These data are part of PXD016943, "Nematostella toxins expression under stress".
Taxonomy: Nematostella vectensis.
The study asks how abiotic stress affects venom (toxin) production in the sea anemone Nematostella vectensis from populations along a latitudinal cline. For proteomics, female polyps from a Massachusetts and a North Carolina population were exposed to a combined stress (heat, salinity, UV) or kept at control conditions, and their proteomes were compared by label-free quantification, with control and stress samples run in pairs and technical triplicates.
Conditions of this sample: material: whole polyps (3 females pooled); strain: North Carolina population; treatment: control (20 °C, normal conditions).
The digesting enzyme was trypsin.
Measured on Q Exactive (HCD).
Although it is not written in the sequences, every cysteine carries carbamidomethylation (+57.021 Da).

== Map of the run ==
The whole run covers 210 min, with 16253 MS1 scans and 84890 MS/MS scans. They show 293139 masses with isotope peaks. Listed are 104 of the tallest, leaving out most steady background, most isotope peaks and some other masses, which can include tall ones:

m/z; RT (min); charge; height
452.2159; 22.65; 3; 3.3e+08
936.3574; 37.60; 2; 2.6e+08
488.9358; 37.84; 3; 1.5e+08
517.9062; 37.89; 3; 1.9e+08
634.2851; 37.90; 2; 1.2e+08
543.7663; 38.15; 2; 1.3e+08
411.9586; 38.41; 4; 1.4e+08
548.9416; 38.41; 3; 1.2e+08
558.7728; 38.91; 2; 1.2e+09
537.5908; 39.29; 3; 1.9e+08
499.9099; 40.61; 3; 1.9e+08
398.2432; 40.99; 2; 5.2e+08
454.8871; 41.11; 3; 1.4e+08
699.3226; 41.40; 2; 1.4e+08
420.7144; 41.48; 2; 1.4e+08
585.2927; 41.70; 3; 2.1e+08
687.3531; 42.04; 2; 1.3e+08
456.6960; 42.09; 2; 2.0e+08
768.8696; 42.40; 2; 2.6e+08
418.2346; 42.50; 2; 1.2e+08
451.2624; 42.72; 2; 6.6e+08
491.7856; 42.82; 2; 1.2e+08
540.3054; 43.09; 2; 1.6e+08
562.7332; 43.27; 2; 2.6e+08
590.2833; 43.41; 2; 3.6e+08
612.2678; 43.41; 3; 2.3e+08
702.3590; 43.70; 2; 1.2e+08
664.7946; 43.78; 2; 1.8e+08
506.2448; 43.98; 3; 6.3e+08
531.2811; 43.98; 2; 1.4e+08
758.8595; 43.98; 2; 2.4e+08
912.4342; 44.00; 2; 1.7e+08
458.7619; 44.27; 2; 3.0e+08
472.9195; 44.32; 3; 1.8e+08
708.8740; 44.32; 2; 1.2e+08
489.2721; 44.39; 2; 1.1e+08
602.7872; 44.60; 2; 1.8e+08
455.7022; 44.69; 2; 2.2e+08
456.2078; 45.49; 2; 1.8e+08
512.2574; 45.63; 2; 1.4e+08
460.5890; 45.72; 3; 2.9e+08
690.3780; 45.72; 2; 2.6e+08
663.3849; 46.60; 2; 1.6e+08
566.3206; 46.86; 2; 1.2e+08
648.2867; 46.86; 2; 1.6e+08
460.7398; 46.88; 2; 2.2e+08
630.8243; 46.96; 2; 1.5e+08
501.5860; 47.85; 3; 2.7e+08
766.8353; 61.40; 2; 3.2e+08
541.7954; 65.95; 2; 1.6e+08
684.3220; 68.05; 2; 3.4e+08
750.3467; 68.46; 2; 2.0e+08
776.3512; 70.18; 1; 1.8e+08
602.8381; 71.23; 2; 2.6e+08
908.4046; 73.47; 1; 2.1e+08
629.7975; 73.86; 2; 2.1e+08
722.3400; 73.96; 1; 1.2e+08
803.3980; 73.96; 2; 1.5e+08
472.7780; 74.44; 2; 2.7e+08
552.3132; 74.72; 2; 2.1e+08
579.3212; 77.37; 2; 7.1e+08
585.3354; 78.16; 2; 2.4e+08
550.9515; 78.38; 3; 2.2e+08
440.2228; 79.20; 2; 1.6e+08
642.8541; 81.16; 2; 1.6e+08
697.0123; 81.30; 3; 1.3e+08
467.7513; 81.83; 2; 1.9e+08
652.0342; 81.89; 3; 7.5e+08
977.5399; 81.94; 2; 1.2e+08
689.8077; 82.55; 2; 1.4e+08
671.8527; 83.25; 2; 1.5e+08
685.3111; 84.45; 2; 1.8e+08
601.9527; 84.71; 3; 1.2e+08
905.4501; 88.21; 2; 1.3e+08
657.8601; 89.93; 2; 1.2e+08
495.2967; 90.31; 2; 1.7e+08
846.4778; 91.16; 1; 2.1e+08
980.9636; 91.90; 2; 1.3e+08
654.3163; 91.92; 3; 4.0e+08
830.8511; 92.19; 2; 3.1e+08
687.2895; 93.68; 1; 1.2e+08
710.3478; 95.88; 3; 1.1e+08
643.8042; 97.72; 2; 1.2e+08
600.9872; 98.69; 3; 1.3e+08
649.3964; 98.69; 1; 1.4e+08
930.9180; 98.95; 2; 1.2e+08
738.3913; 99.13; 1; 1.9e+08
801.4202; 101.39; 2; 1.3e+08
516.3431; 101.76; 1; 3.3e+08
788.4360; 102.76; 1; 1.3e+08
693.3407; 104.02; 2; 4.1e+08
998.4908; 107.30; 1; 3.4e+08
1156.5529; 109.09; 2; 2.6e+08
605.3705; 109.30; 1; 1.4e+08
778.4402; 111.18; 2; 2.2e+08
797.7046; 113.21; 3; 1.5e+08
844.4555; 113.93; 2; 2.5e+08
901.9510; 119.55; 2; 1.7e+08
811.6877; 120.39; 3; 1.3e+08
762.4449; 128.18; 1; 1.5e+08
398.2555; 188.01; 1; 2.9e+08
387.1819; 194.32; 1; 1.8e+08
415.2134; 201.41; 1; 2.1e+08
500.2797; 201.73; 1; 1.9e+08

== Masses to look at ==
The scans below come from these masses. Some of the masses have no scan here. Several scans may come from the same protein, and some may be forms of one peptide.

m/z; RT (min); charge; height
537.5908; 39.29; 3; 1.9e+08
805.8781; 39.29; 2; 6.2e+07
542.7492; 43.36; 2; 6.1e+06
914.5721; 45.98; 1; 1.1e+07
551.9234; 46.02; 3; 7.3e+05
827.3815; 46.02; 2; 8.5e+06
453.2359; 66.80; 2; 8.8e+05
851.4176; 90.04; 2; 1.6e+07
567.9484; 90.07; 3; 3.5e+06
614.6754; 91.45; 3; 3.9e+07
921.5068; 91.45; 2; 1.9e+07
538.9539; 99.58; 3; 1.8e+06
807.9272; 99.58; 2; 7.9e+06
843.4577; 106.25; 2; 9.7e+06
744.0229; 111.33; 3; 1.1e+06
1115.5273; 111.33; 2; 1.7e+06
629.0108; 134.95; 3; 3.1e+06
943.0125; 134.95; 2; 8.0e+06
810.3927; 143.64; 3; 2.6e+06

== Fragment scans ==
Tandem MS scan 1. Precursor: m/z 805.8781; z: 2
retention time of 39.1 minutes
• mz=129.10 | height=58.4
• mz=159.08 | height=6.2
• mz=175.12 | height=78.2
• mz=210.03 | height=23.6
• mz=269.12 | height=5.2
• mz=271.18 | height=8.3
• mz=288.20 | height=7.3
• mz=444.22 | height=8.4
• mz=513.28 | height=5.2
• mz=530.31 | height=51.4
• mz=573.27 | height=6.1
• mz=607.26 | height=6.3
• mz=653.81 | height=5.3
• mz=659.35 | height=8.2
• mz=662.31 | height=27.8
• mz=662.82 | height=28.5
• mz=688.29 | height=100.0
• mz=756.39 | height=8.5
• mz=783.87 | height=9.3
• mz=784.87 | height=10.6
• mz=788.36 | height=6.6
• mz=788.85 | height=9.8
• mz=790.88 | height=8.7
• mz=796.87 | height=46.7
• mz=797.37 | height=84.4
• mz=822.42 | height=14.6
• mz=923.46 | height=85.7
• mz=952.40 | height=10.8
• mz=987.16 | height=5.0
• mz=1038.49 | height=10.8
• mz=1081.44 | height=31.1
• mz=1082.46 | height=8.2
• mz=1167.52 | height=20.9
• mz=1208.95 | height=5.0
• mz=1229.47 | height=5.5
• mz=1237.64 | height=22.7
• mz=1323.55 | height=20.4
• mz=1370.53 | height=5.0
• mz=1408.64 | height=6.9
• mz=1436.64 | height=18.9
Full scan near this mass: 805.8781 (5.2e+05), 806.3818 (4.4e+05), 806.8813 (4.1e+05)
Peak labels:
m/z 175.12: y1
m/z 288.20: y2
m/z 530.31: y4
m/z 659.35: y5
m/z 822.42: y6
m/z 923.46: y7
m/z 1038.49: y8
m/z 1167.52: y9
m/z 159.08: b2
m/z 444.22: b4
m/z 573.27: b5
m/z 688.29: b6
m/z 952.40: b8
m/z 1081.44: b9
m/z 1323.55: b11
m/z 1436.64: b12
m/z 271.18: y2-NH3
m/z 513.28: y4-NH3
m/z 653.81: y10-NH3++
m/z 1408.64: a12
m/z 796.87: prec-H2O++
m/z 797.37: prec-NH3++
Candidate sequences:
1. ASEREDTYENQIR, 99%
Protein: Tropomyosin (NEMVEDRAFT_v1g237239, Q6S5G5)

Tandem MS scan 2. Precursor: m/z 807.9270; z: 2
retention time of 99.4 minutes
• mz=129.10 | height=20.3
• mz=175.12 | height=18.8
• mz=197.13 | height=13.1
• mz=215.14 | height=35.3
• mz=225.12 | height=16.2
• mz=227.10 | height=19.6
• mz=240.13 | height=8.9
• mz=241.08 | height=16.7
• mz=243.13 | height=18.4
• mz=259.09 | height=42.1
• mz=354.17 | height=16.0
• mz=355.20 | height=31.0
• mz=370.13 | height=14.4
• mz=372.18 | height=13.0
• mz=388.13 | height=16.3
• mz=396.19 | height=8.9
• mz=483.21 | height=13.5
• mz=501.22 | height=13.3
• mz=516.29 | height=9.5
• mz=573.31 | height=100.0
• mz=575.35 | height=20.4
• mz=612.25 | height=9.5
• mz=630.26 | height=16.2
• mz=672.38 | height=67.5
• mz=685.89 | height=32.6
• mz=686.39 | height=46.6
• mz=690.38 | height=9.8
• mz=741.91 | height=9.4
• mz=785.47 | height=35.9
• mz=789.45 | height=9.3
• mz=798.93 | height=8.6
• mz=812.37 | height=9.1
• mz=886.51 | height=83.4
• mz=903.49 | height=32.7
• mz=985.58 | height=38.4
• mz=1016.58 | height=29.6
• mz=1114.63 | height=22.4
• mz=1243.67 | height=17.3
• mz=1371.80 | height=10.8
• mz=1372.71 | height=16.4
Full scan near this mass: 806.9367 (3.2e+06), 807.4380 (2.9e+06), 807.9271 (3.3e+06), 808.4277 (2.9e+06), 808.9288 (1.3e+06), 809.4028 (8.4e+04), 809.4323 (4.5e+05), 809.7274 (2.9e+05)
Peak labels:
m/z 175.12: y1
m/z 516.29: y4
m/z 573.31: y5
m/z 672.38: y6
m/z 785.47: y7
m/z 886.51: y8
m/z 985.58: y9
m/z 1114.63: y10
m/z 1243.67: y11
m/z 1372.71: y12
m/z 243.13: b2
m/z 372.18: b3
m/z 501.22: b4
m/z 630.26: b5
m/z 225.12: b2-H2O
m/z 354.17: b3-H2O
m/z 483.21: b4-H2O
m/z 612.25: b5-H2O
m/z 812.37: b7-H2O
m/z 215.14: a2
m/z 241.08: int EE-H2O
m/z 259.09: int EE
m/z 370.13: int EEE-H2O
m/z 388.13: int EEE
Candidate sequences:
1. ELEEEVTLVGNNLR, 99%
Protein: Tropomyosin (NEMVEDRAFT_v1g237239, Q6S5G5)

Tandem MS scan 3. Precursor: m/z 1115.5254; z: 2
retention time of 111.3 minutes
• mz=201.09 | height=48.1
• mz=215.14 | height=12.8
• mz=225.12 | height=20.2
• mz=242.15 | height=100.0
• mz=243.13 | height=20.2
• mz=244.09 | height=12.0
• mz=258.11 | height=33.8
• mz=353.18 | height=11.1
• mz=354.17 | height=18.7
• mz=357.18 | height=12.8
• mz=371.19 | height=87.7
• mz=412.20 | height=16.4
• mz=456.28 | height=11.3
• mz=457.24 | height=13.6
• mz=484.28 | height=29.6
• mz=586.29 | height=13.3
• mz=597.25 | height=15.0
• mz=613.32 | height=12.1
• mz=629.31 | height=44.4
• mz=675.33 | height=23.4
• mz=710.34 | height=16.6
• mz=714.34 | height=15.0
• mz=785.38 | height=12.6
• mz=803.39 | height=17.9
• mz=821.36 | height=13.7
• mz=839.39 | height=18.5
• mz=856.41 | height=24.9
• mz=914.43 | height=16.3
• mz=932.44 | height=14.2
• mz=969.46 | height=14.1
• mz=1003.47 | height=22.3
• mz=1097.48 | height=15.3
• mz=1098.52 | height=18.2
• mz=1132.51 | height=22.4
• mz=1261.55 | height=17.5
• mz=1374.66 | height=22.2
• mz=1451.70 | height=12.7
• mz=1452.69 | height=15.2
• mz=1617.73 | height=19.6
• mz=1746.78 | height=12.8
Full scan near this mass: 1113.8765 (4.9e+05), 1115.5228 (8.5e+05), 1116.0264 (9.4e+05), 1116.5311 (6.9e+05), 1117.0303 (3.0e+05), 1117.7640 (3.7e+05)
Peak labels:
m/z 675.33: y7
m/z 803.39: y8
m/z 932.44: y9
m/z 1003.47: y10
m/z 1132.51: y11
m/z 1261.55: y12
m/z 1374.66: y13
m/z 1617.73: y15
m/z 1746.78: y16
m/z 242.15: b2
m/z 371.19: b3
m/z 484.28: b4
m/z 613.32: b5
m/z 856.41: b7
m/z 201.09: y2-H2O
m/z 785.38: y8-H2O
m/z 914.43: y9-H2O
m/z 225.12: b2-NH3
m/z 353.18: b3-H2O
m/z 354.17: b3-NH3
m/z 710.34: b6-NH3
m/z 839.39: b7-NH3
m/z 456.28: a4
m/z 215.14: int EL-CO
m/z 243.13: int EL
m/z 244.09: int EN
m/z 258.11: int QE
m/z 357.18: int LEN
m/z 457.24: int AEQK
Candidate sequences:
1. LQELENELEEAEQKADAAEA, 99%
Protein: Tropomyosin (NEMVEDRAFT_v1g237239, Q6S5G5)

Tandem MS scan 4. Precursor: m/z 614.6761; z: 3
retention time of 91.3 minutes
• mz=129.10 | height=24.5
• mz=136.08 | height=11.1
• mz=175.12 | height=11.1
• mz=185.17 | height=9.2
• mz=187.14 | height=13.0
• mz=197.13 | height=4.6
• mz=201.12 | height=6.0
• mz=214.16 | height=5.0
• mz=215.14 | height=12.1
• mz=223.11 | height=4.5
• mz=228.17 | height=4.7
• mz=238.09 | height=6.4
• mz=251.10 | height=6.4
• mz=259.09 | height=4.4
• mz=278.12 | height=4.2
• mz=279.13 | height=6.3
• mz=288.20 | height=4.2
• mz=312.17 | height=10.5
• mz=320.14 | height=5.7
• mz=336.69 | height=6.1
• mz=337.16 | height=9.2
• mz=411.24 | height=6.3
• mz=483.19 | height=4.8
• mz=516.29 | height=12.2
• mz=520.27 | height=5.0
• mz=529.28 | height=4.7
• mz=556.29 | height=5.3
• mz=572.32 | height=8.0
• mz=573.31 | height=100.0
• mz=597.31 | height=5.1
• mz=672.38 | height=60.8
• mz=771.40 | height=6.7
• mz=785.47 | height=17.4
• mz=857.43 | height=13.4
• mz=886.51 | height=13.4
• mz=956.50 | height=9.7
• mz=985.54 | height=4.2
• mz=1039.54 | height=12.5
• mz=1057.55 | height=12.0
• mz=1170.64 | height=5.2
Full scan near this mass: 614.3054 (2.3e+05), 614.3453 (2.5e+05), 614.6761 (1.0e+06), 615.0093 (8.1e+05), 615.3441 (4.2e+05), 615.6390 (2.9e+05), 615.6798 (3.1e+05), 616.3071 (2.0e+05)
Against scan 2, the neutral mass is about 227.17 Da heavier. Shared peaks include scan 2's y1, y4, y5, y6, y7 and y8. Moved by the same mass: that scan's b5 to 857.43 (b7 here).
Peak labels:
m/z 175.12: y1
m/z 288.20: y2
m/z 516.29: y4
m/z 573.31: y5
m/z 672.38: y6
m/z 336.69: y6++
m/z 785.47: y7
m/z 886.51: y8
m/z 228.17: b2
m/z 857.43: b7
m/z 956.50: b8
m/z 1057.55: b9
m/z 529.28: b9++
m/z 1170.64: b10
m/z 556.29: y5-NH3
m/z 1039.54: b9-H2O
m/z 520.27: b9-H2O++
m/z 187.14: int TL-CO
m/z 197.13: int TL-H2O
m/z 201.12: int VT
m/z 215.14: int TL
m/z 259.09: int EE
Candidate sequences:
1. VKELEEEVTLVGNNLR, 98%
Protein: Tropomyosin (NEMVEDRAFT_v1g237239, Q6S5G5)

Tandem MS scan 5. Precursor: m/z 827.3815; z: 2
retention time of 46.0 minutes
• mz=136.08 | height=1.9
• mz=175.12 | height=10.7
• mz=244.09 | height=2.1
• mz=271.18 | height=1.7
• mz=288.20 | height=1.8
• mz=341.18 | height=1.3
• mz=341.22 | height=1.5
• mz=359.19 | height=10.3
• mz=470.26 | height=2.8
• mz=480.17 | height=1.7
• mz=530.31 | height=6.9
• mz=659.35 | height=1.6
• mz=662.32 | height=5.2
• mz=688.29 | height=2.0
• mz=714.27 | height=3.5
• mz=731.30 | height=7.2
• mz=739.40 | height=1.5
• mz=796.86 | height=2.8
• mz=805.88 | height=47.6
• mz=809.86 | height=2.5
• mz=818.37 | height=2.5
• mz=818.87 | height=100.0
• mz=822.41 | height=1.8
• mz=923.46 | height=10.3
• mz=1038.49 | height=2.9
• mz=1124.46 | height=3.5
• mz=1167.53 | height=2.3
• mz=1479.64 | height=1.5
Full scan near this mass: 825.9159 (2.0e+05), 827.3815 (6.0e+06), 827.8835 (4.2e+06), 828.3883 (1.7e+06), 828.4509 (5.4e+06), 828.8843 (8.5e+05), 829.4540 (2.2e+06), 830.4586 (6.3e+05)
Against scan 1, the neutral mass is about 43.01 Da heavier. The peaks in common include that scan's y1, y2, y4, y5, y6, y7, y8 and y9. Shifted by that mass: that scan's b6 to 731.30, b12 to 1479.64.
Peak labels:
m/z 175.12: y1
m/z 288.20: y2
m/z 530.31: y4
m/z 659.35: y5
m/z 822.41: y6
m/z 923.46: y7
m/z 1038.49: y8
m/z 1167.53: y9
m/z 662.32: y10++
m/z 731.30: b6
m/z 1479.64: b12
m/z 271.18: y2-NH3
m/z 714.27: b6-NH3
m/z 818.37: prec-H2O++
m/z 818.87: prec-NH3++
m/z 244.09: int EN
m/z 136.08: immonium Y
Candidate sequences:
1. (carb)-ASEREDTYENQIR, 85%
Protein: Tropomyosin (NEMVEDRAFT_v1g237239, Q6S5G5)

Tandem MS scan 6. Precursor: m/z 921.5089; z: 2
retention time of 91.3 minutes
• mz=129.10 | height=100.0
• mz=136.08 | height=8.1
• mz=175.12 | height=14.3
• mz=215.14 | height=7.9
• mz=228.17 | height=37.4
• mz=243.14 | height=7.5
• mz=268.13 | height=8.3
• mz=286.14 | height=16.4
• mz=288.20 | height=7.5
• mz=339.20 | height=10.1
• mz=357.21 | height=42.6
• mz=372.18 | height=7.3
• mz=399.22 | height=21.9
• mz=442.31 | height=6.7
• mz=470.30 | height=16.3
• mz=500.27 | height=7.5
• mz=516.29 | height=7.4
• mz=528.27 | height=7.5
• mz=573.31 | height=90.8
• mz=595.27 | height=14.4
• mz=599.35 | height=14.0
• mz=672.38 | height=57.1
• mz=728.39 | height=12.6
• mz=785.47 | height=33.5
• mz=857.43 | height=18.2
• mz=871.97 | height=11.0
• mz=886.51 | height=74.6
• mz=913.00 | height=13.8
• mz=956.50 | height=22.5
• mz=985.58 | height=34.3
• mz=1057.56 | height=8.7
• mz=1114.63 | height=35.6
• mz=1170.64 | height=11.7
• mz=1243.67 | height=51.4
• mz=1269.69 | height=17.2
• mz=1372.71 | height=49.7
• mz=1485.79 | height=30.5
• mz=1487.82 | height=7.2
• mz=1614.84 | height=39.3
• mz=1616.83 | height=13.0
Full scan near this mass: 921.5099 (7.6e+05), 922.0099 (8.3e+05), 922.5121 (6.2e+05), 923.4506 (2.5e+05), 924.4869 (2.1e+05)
Same neutral mass as scan 4, at another charge and at about the same time. Shared peaks include scan 4's b9, y1, y2, y4, y5, y6, y7 and y8.
Peak labels:
m/z 175.12: y1
m/z 288.20: y2
m/z 516.29: y4
m/z 573.31: y5
m/z 672.38: y6
m/z 785.47: y7
m/z 886.51: y8
m/z 985.58: y9
m/z 1114.63: y10
m/z 1243.67: y11
m/z 1372.71: y12
m/z 1485.79: y13
m/z 1614.84: y14
m/z 871.97: y15++
m/z 228.17: b2
m/z 357.21: b3
m/z 470.30: b4
m/z 599.35: b5
m/z 728.39: b6
m/z 857.43: b7
m/z 956.50: b8
m/z 1057.56: b9
m/z 1269.69: b11
m/z 339.20: b3-H2O
m/z 442.31: a4
m/z 913.00: prec-NH3++
m/z 215.14: int TL
m/z 243.14: int EL
m/z 372.18: int ELE
m/z 500.27: int KELE
Candidate sequences:
1. VKELEEEVTLVGNNLR, 99%
Protein: Tropomyosin (NEMVEDRAFT_v1g237239, Q6S5G5)

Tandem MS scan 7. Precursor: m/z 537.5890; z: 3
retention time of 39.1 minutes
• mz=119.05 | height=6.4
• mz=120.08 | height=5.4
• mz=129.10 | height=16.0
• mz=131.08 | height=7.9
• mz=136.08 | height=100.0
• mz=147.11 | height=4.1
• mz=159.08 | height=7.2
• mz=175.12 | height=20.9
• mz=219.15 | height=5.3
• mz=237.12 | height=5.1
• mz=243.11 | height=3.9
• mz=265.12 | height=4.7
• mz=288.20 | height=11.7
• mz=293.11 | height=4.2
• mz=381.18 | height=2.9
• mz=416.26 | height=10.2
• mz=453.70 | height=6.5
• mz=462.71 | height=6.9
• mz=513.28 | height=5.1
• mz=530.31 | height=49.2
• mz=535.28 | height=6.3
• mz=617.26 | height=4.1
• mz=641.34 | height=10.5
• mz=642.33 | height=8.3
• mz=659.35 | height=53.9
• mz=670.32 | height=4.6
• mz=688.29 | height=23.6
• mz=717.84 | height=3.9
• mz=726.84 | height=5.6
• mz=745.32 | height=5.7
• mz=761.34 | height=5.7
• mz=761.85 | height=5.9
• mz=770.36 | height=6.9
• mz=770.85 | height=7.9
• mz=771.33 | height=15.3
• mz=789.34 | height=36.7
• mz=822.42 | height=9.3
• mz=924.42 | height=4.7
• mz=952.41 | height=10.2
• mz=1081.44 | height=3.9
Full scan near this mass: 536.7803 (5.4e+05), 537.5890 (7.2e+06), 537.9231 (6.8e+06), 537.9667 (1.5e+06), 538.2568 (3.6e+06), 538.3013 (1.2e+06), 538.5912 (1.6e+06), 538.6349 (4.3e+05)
The same neutral mass as scan 1, at another charge and at about the same time. The peaks in common include scan 1's b6, b8, b9, y1, y2, y4, y5 and y6.
Peak labels:
m/z 175.12: y1
m/z 288.20: y2
m/z 416.26: y3
m/z 530.31: y4
m/z 659.35: y5
m/z 822.42: y6
m/z 726.84: y11++
m/z 770.36: y12++
m/z 159.08: b2
m/z 688.29: b6
m/z 789.34: b7
m/z 952.41: b8
m/z 1081.44: b9
m/z 513.28: y4-NH3
m/z 641.34: y5-H2O
m/z 642.33: y5-NH3
m/z 717.84: y11-H2O++
m/z 761.85: y12-NH3++
m/z 771.33: b7-H2O
m/z 131.08: a2
m/z 761.34: a7
m/z 924.42: a8
m/z 237.12: int TY-CO
m/z 243.11: int NQ
m/z 265.12: int TY
m/z 293.11: int YE
m/z 136.08: immonium Y
m/z 770.85: y12++ M+1
Candidate sequences:
1. ASEREDTYENQIR, 99%
Protein: Tropomyosin (NEMVEDRAFT_v1g237239, Q6S5G5)

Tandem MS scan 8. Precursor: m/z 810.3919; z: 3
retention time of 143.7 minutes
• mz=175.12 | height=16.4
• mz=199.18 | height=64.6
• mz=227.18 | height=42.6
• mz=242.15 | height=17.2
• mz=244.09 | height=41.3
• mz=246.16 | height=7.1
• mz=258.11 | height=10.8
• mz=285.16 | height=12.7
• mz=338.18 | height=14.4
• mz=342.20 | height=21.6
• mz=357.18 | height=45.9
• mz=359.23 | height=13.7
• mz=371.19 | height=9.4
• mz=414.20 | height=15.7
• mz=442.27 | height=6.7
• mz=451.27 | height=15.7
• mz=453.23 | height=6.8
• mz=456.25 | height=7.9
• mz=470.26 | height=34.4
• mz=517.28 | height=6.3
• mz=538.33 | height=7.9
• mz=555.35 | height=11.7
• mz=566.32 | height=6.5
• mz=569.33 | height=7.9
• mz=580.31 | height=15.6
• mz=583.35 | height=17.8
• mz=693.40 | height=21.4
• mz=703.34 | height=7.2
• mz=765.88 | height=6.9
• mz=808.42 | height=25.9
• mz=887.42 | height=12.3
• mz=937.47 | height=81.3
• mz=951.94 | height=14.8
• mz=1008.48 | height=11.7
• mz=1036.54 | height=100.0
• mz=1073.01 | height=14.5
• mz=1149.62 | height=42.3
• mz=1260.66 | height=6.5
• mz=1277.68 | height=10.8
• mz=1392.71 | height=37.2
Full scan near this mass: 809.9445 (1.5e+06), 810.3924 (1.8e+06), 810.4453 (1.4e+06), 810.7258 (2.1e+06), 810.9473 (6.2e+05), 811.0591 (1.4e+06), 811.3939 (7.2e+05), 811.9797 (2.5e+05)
Peak labels:
m/z 175.12: y1
m/z 246.16: y2
m/z 517.28: y5
m/z 703.34: y7
m/z 765.88: y14++
m/z 887.42: y16++
m/z 951.94: y17++
m/z 1008.48: y18++
m/z 1073.01: y19++
m/z 285.16: b2
m/z 414.20: b3
Candidate sequences:
1. (carb)-LQELENELEEAEQKADAAEAR, 35%
Protein: Tropomyosin (NEMVEDRAFT_v1g237239, Q6S5G5), if the peptide is right

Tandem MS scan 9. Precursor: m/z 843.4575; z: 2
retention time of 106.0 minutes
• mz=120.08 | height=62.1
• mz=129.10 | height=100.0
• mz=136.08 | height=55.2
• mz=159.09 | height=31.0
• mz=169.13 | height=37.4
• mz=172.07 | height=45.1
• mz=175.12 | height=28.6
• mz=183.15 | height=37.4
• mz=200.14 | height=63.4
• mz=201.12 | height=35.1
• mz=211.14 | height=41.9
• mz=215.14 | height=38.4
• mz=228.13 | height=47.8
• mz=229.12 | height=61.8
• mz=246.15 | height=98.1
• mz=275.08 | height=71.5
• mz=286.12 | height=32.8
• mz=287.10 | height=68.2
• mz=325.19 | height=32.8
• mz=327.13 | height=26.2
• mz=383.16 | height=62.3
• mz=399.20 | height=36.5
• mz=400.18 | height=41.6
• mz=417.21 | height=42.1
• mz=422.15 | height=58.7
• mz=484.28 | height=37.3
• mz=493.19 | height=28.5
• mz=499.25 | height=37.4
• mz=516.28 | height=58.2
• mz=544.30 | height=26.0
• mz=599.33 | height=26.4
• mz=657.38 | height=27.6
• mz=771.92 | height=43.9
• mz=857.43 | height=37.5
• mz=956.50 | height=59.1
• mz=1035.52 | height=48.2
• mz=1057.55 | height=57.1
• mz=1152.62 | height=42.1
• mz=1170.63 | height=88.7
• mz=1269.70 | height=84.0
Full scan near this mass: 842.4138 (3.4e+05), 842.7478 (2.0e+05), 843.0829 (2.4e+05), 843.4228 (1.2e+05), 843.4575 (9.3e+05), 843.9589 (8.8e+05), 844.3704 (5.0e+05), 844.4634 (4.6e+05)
Compared with scan 6, this peptide measures about 156.10 Da lighter. Shared peaks include scan 6's b7, b8, b9 and b11. Shifted by that mass: that scan's y5 to 417.21 (y4 here), y6 to 516.28 (y5 here).
Peak labels:
m/z 246.15: y2
m/z 417.21: y4
m/z 516.28: y5
m/z 857.43: b7
m/z 956.50: b8
m/z 1057.55: b9
m/z 1170.63: b10
m/z 1269.70: b11
m/z 228.13: y2-H2O
m/z 229.12: y2-NH3
m/z 400.18: y4-NH3
m/z 499.25: y5-NH3
m/z 211.14: b2-NH3
m/z 1152.62: b10-H2O
m/z 286.12: int GNN
Candidate sequences:
1. VKELEEEVTLVGNNL, 98%
Protein: Tropomyosin (NEMVEDRAFT_v1g237239, Q6S5G5)

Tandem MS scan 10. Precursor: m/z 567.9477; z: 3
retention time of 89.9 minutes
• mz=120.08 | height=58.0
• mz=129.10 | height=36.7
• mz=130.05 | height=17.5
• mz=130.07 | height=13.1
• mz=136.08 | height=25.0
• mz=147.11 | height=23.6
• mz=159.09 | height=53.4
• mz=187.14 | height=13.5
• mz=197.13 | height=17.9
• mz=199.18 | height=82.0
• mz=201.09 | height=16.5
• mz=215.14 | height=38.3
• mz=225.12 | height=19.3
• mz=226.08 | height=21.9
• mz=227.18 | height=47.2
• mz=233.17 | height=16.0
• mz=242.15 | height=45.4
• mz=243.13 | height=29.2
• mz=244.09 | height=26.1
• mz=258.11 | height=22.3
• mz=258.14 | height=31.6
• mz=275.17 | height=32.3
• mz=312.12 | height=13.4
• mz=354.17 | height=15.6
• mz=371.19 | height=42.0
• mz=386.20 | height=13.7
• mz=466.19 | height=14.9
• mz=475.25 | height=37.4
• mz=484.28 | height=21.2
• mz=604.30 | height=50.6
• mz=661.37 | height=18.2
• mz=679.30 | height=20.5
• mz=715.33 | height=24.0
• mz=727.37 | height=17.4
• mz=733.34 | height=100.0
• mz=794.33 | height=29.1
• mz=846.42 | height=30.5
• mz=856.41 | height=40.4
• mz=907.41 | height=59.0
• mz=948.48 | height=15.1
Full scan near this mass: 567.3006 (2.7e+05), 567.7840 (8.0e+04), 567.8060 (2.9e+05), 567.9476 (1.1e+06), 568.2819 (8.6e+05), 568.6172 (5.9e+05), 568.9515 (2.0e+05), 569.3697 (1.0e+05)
Against scan 3, this peptide measures about 528.21 Da lighter. Shared peaks include scan 3's b2, b3, b4 and b7. Shifted by that mass: that scan's y7 to 147.11 (y1 here), y8 to 275.17 (y2 here), y10 to 475.25 (y4 here), y11 to 604.30 (y5 here), y12 to 733.34 (y6 here).
Peak labels:
m/z 147.11: y1
m/z 275.17: y2
m/z 475.25: y4
m/z 604.30: y5
m/z 733.34: y6
m/z 846.42: y7
m/z 242.15: b2
m/z 371.19: b3
m/z 484.28: b4
m/z 727.37: b6
m/z 856.41: b7
m/z 129.10: y1-H2O
m/z 258.14: y2-NH3
m/z 386.20: y3-H2O
m/z 715.33: y6-H2O
m/z 225.12: b2-NH3
m/z 354.17: b3-NH3
m/z 201.09: int EA
m/z 215.14: int EL-CO
m/z 226.08: int EN-H2O
m/z 243.13: int EL
m/z 244.09: int EN
m/z 258.11: int QE
Candidate sequences:
1. LQELENELEEAEQK, 99%
Protein: Tropomyosin (NEMVEDRAFT_v1g237239, Q6S5G5)

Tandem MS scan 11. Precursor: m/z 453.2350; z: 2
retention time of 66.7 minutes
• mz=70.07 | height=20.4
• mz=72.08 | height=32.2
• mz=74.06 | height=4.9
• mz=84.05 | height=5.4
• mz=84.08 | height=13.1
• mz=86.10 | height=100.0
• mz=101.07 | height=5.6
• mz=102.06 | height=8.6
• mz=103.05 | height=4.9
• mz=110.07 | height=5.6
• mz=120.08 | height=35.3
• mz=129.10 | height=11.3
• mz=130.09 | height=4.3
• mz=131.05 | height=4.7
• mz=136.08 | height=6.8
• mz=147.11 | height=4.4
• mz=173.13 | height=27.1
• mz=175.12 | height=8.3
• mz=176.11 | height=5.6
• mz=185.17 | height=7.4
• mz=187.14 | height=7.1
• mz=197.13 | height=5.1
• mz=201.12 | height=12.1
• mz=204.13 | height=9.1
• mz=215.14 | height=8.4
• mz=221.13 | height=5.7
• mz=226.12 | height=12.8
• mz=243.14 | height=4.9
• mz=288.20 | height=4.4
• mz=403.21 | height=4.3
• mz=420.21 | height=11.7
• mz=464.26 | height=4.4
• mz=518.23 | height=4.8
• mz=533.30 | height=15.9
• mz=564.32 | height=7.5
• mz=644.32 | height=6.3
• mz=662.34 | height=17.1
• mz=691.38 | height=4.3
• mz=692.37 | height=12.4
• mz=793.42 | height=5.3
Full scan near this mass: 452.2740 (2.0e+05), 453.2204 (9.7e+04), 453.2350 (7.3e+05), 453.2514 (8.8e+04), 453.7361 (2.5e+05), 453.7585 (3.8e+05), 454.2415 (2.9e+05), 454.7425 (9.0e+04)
Peak labels:
m/z 147.11: y1
m/z 204.13: y2
m/z 420.21: y4
m/z 533.30: y5
m/z 662.34: y6
m/z 131.05: b1
m/z 129.10: y1-H2O
m/z 130.09: y1-NH3
m/z 644.32: y6-H2O
m/z 226.12: b2-H2O
m/z 103.05: a1
m/z 84.05: immonium E-H2O
m/z 84.08: immonium K-NH3
m/z 86.10: immonium L/I
m/z 102.06: immonium E
Candidate sequences:
1. (carb)-SLEISEGK, 90%
Protein: Tropomyosin (NEMVEDRAFT_v1g237239, Q6S5G5)

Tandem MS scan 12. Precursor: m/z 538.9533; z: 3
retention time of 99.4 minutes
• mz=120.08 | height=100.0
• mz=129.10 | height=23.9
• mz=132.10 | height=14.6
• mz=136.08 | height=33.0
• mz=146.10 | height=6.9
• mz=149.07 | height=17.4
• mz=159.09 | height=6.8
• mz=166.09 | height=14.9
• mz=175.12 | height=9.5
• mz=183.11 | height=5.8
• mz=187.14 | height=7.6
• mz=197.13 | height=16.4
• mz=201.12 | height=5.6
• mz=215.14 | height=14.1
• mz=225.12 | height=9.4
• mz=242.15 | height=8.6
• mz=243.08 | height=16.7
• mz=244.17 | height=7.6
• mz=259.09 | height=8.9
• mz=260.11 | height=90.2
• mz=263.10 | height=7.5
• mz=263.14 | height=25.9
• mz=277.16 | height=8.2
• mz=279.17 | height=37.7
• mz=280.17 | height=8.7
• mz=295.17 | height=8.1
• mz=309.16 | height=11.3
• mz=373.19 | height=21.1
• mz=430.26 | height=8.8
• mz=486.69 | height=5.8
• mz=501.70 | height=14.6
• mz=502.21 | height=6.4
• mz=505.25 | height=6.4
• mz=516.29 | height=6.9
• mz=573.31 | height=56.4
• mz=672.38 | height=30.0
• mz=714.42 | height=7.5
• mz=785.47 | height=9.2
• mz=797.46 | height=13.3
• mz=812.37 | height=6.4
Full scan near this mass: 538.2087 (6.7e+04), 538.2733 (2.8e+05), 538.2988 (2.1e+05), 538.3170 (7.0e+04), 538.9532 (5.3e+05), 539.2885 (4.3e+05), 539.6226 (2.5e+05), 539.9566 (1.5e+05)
Same neutral mass as scan 2, at another charge and at about the same time. The peaks in common include that scan's y1, y4, y5, y6 and y7.
Peak labels:
m/z 175.12: y1
m/z 516.29: y4
m/z 573.31: y5
m/z 672.38: y6
m/z 785.47: y7
m/z 225.12: b2-H2O
m/z 812.37: b7-H2O
m/z 215.14: a2
Candidate sequences:
1. ELEEEVTLVGNNLR, 90%
Protein: Tropomyosin (NEMVEDRAFT_v1g237239, Q6S5G5)

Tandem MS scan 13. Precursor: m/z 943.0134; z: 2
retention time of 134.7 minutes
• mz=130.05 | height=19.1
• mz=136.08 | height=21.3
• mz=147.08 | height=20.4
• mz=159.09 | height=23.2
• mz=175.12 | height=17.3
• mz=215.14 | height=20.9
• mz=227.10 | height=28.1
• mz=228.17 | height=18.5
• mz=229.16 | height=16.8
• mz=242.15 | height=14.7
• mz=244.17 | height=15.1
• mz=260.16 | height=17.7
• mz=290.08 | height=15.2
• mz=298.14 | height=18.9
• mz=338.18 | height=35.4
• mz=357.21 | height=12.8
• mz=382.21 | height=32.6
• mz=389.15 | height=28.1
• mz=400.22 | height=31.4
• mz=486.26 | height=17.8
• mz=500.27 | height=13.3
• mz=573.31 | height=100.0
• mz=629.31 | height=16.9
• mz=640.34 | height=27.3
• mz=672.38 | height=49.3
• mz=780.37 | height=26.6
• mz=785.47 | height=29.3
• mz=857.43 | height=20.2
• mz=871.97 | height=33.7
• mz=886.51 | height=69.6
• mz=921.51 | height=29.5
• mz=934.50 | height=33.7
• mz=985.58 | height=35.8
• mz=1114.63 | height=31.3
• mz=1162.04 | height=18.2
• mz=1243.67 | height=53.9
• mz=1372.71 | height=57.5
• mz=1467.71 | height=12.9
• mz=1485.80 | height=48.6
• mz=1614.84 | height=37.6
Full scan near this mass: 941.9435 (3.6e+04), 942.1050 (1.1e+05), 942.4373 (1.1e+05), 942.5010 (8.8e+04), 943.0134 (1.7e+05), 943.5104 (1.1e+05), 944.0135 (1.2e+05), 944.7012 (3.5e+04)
Relative to scan 4, this peptide measures about 43.01 Da heavier. Shared peaks include that scan's y1, y5, y6, y7 and y8.
Peak labels:
m/z 175.12: y1
m/z 573.31: y5
m/z 672.38: y6
m/z 785.47: y7
m/z 886.51: y8
m/z 985.58: y9
m/z 1114.63: y10
m/z 1243.67: y11
m/z 1372.71: y12
m/z 1485.80: y13
m/z 1614.84: y14
m/z 871.97: y15++
m/z 400.22: b3
m/z 382.21: b3-H2O
m/z 934.50: prec-NH3++
m/z 215.14: int TL
m/z 500.27: int KELE
Candidate sequences:
1. (carb)-VKELEEEVTLVGNNLR, 85%
Protein: Tropomyosin (NEMVEDRAFT_v1g237239, Q6S5G5)

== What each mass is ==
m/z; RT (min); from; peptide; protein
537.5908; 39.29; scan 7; ASEREDTYENQIR; Tropomyosin (Q6S5G5)
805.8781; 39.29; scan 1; ASEREDTYENQIR; Tropomyosin (Q6S5G5)
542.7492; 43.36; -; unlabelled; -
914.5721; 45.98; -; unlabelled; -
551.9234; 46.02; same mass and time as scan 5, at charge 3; (carb)-ASEREDTYENQIR; Tropomyosin (Q6S5G5)
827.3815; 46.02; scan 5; (carb)-ASEREDTYENQIR; Tropomyosin (Q6S5G5)
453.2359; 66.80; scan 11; (carb)-SLEISEGK; Tropomyosin (Q6S5G5)
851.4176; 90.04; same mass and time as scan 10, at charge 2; LQELENELEEAEQK; Tropomyosin (Q6S5G5)
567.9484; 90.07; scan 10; LQELENELEEAEQK; Tropomyosin (Q6S5G5)
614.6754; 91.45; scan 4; VKELEEEVTLVGNNLR; Tropomyosin (Q6S5G5)
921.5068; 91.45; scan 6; VKELEEEVTLVGNNLR; Tropomyosin (Q6S5G5)
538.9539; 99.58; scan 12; ELEEEVTLVGNNLR; Tropomyosin (Q6S5G5)
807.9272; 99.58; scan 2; ELEEEVTLVGNNLR; Tropomyosin (Q6S5G5)
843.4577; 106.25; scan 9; VKELEEEVTLVGNNL; Tropomyosin (Q6S5G5)
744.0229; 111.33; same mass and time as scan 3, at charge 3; LQELENELEEAEQKADAAEA; Tropomyosin (Q6S5G5)
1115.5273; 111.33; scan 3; LQELENELEEAEQKADAAEA; Tropomyosin (Q6S5G5)
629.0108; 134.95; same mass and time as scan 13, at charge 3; (carb)-VKELEEEVTLVGNNLR; Tropomyosin (Q6S5G5)
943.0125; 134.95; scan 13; (carb)-VKELEEEVTLVGNNLR; Tropomyosin (Q6S5G5)
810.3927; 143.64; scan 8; (carb)-LQELENELEEAEQKADAAEAR (only a guess); Tropomyosin (Q6S5G5), if the peptide is right

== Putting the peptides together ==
- Scans 1, 2, 3, 4, 5, 6, 7, 9, 10, 11, 12 and 13: 7 peptides of Tropomyosin (NEMVEDRAFT_v1g237239, Q6S5G5). These scans cover residues 127-146 and 148-184 of its 242 residues. Scan 8 may belong here too.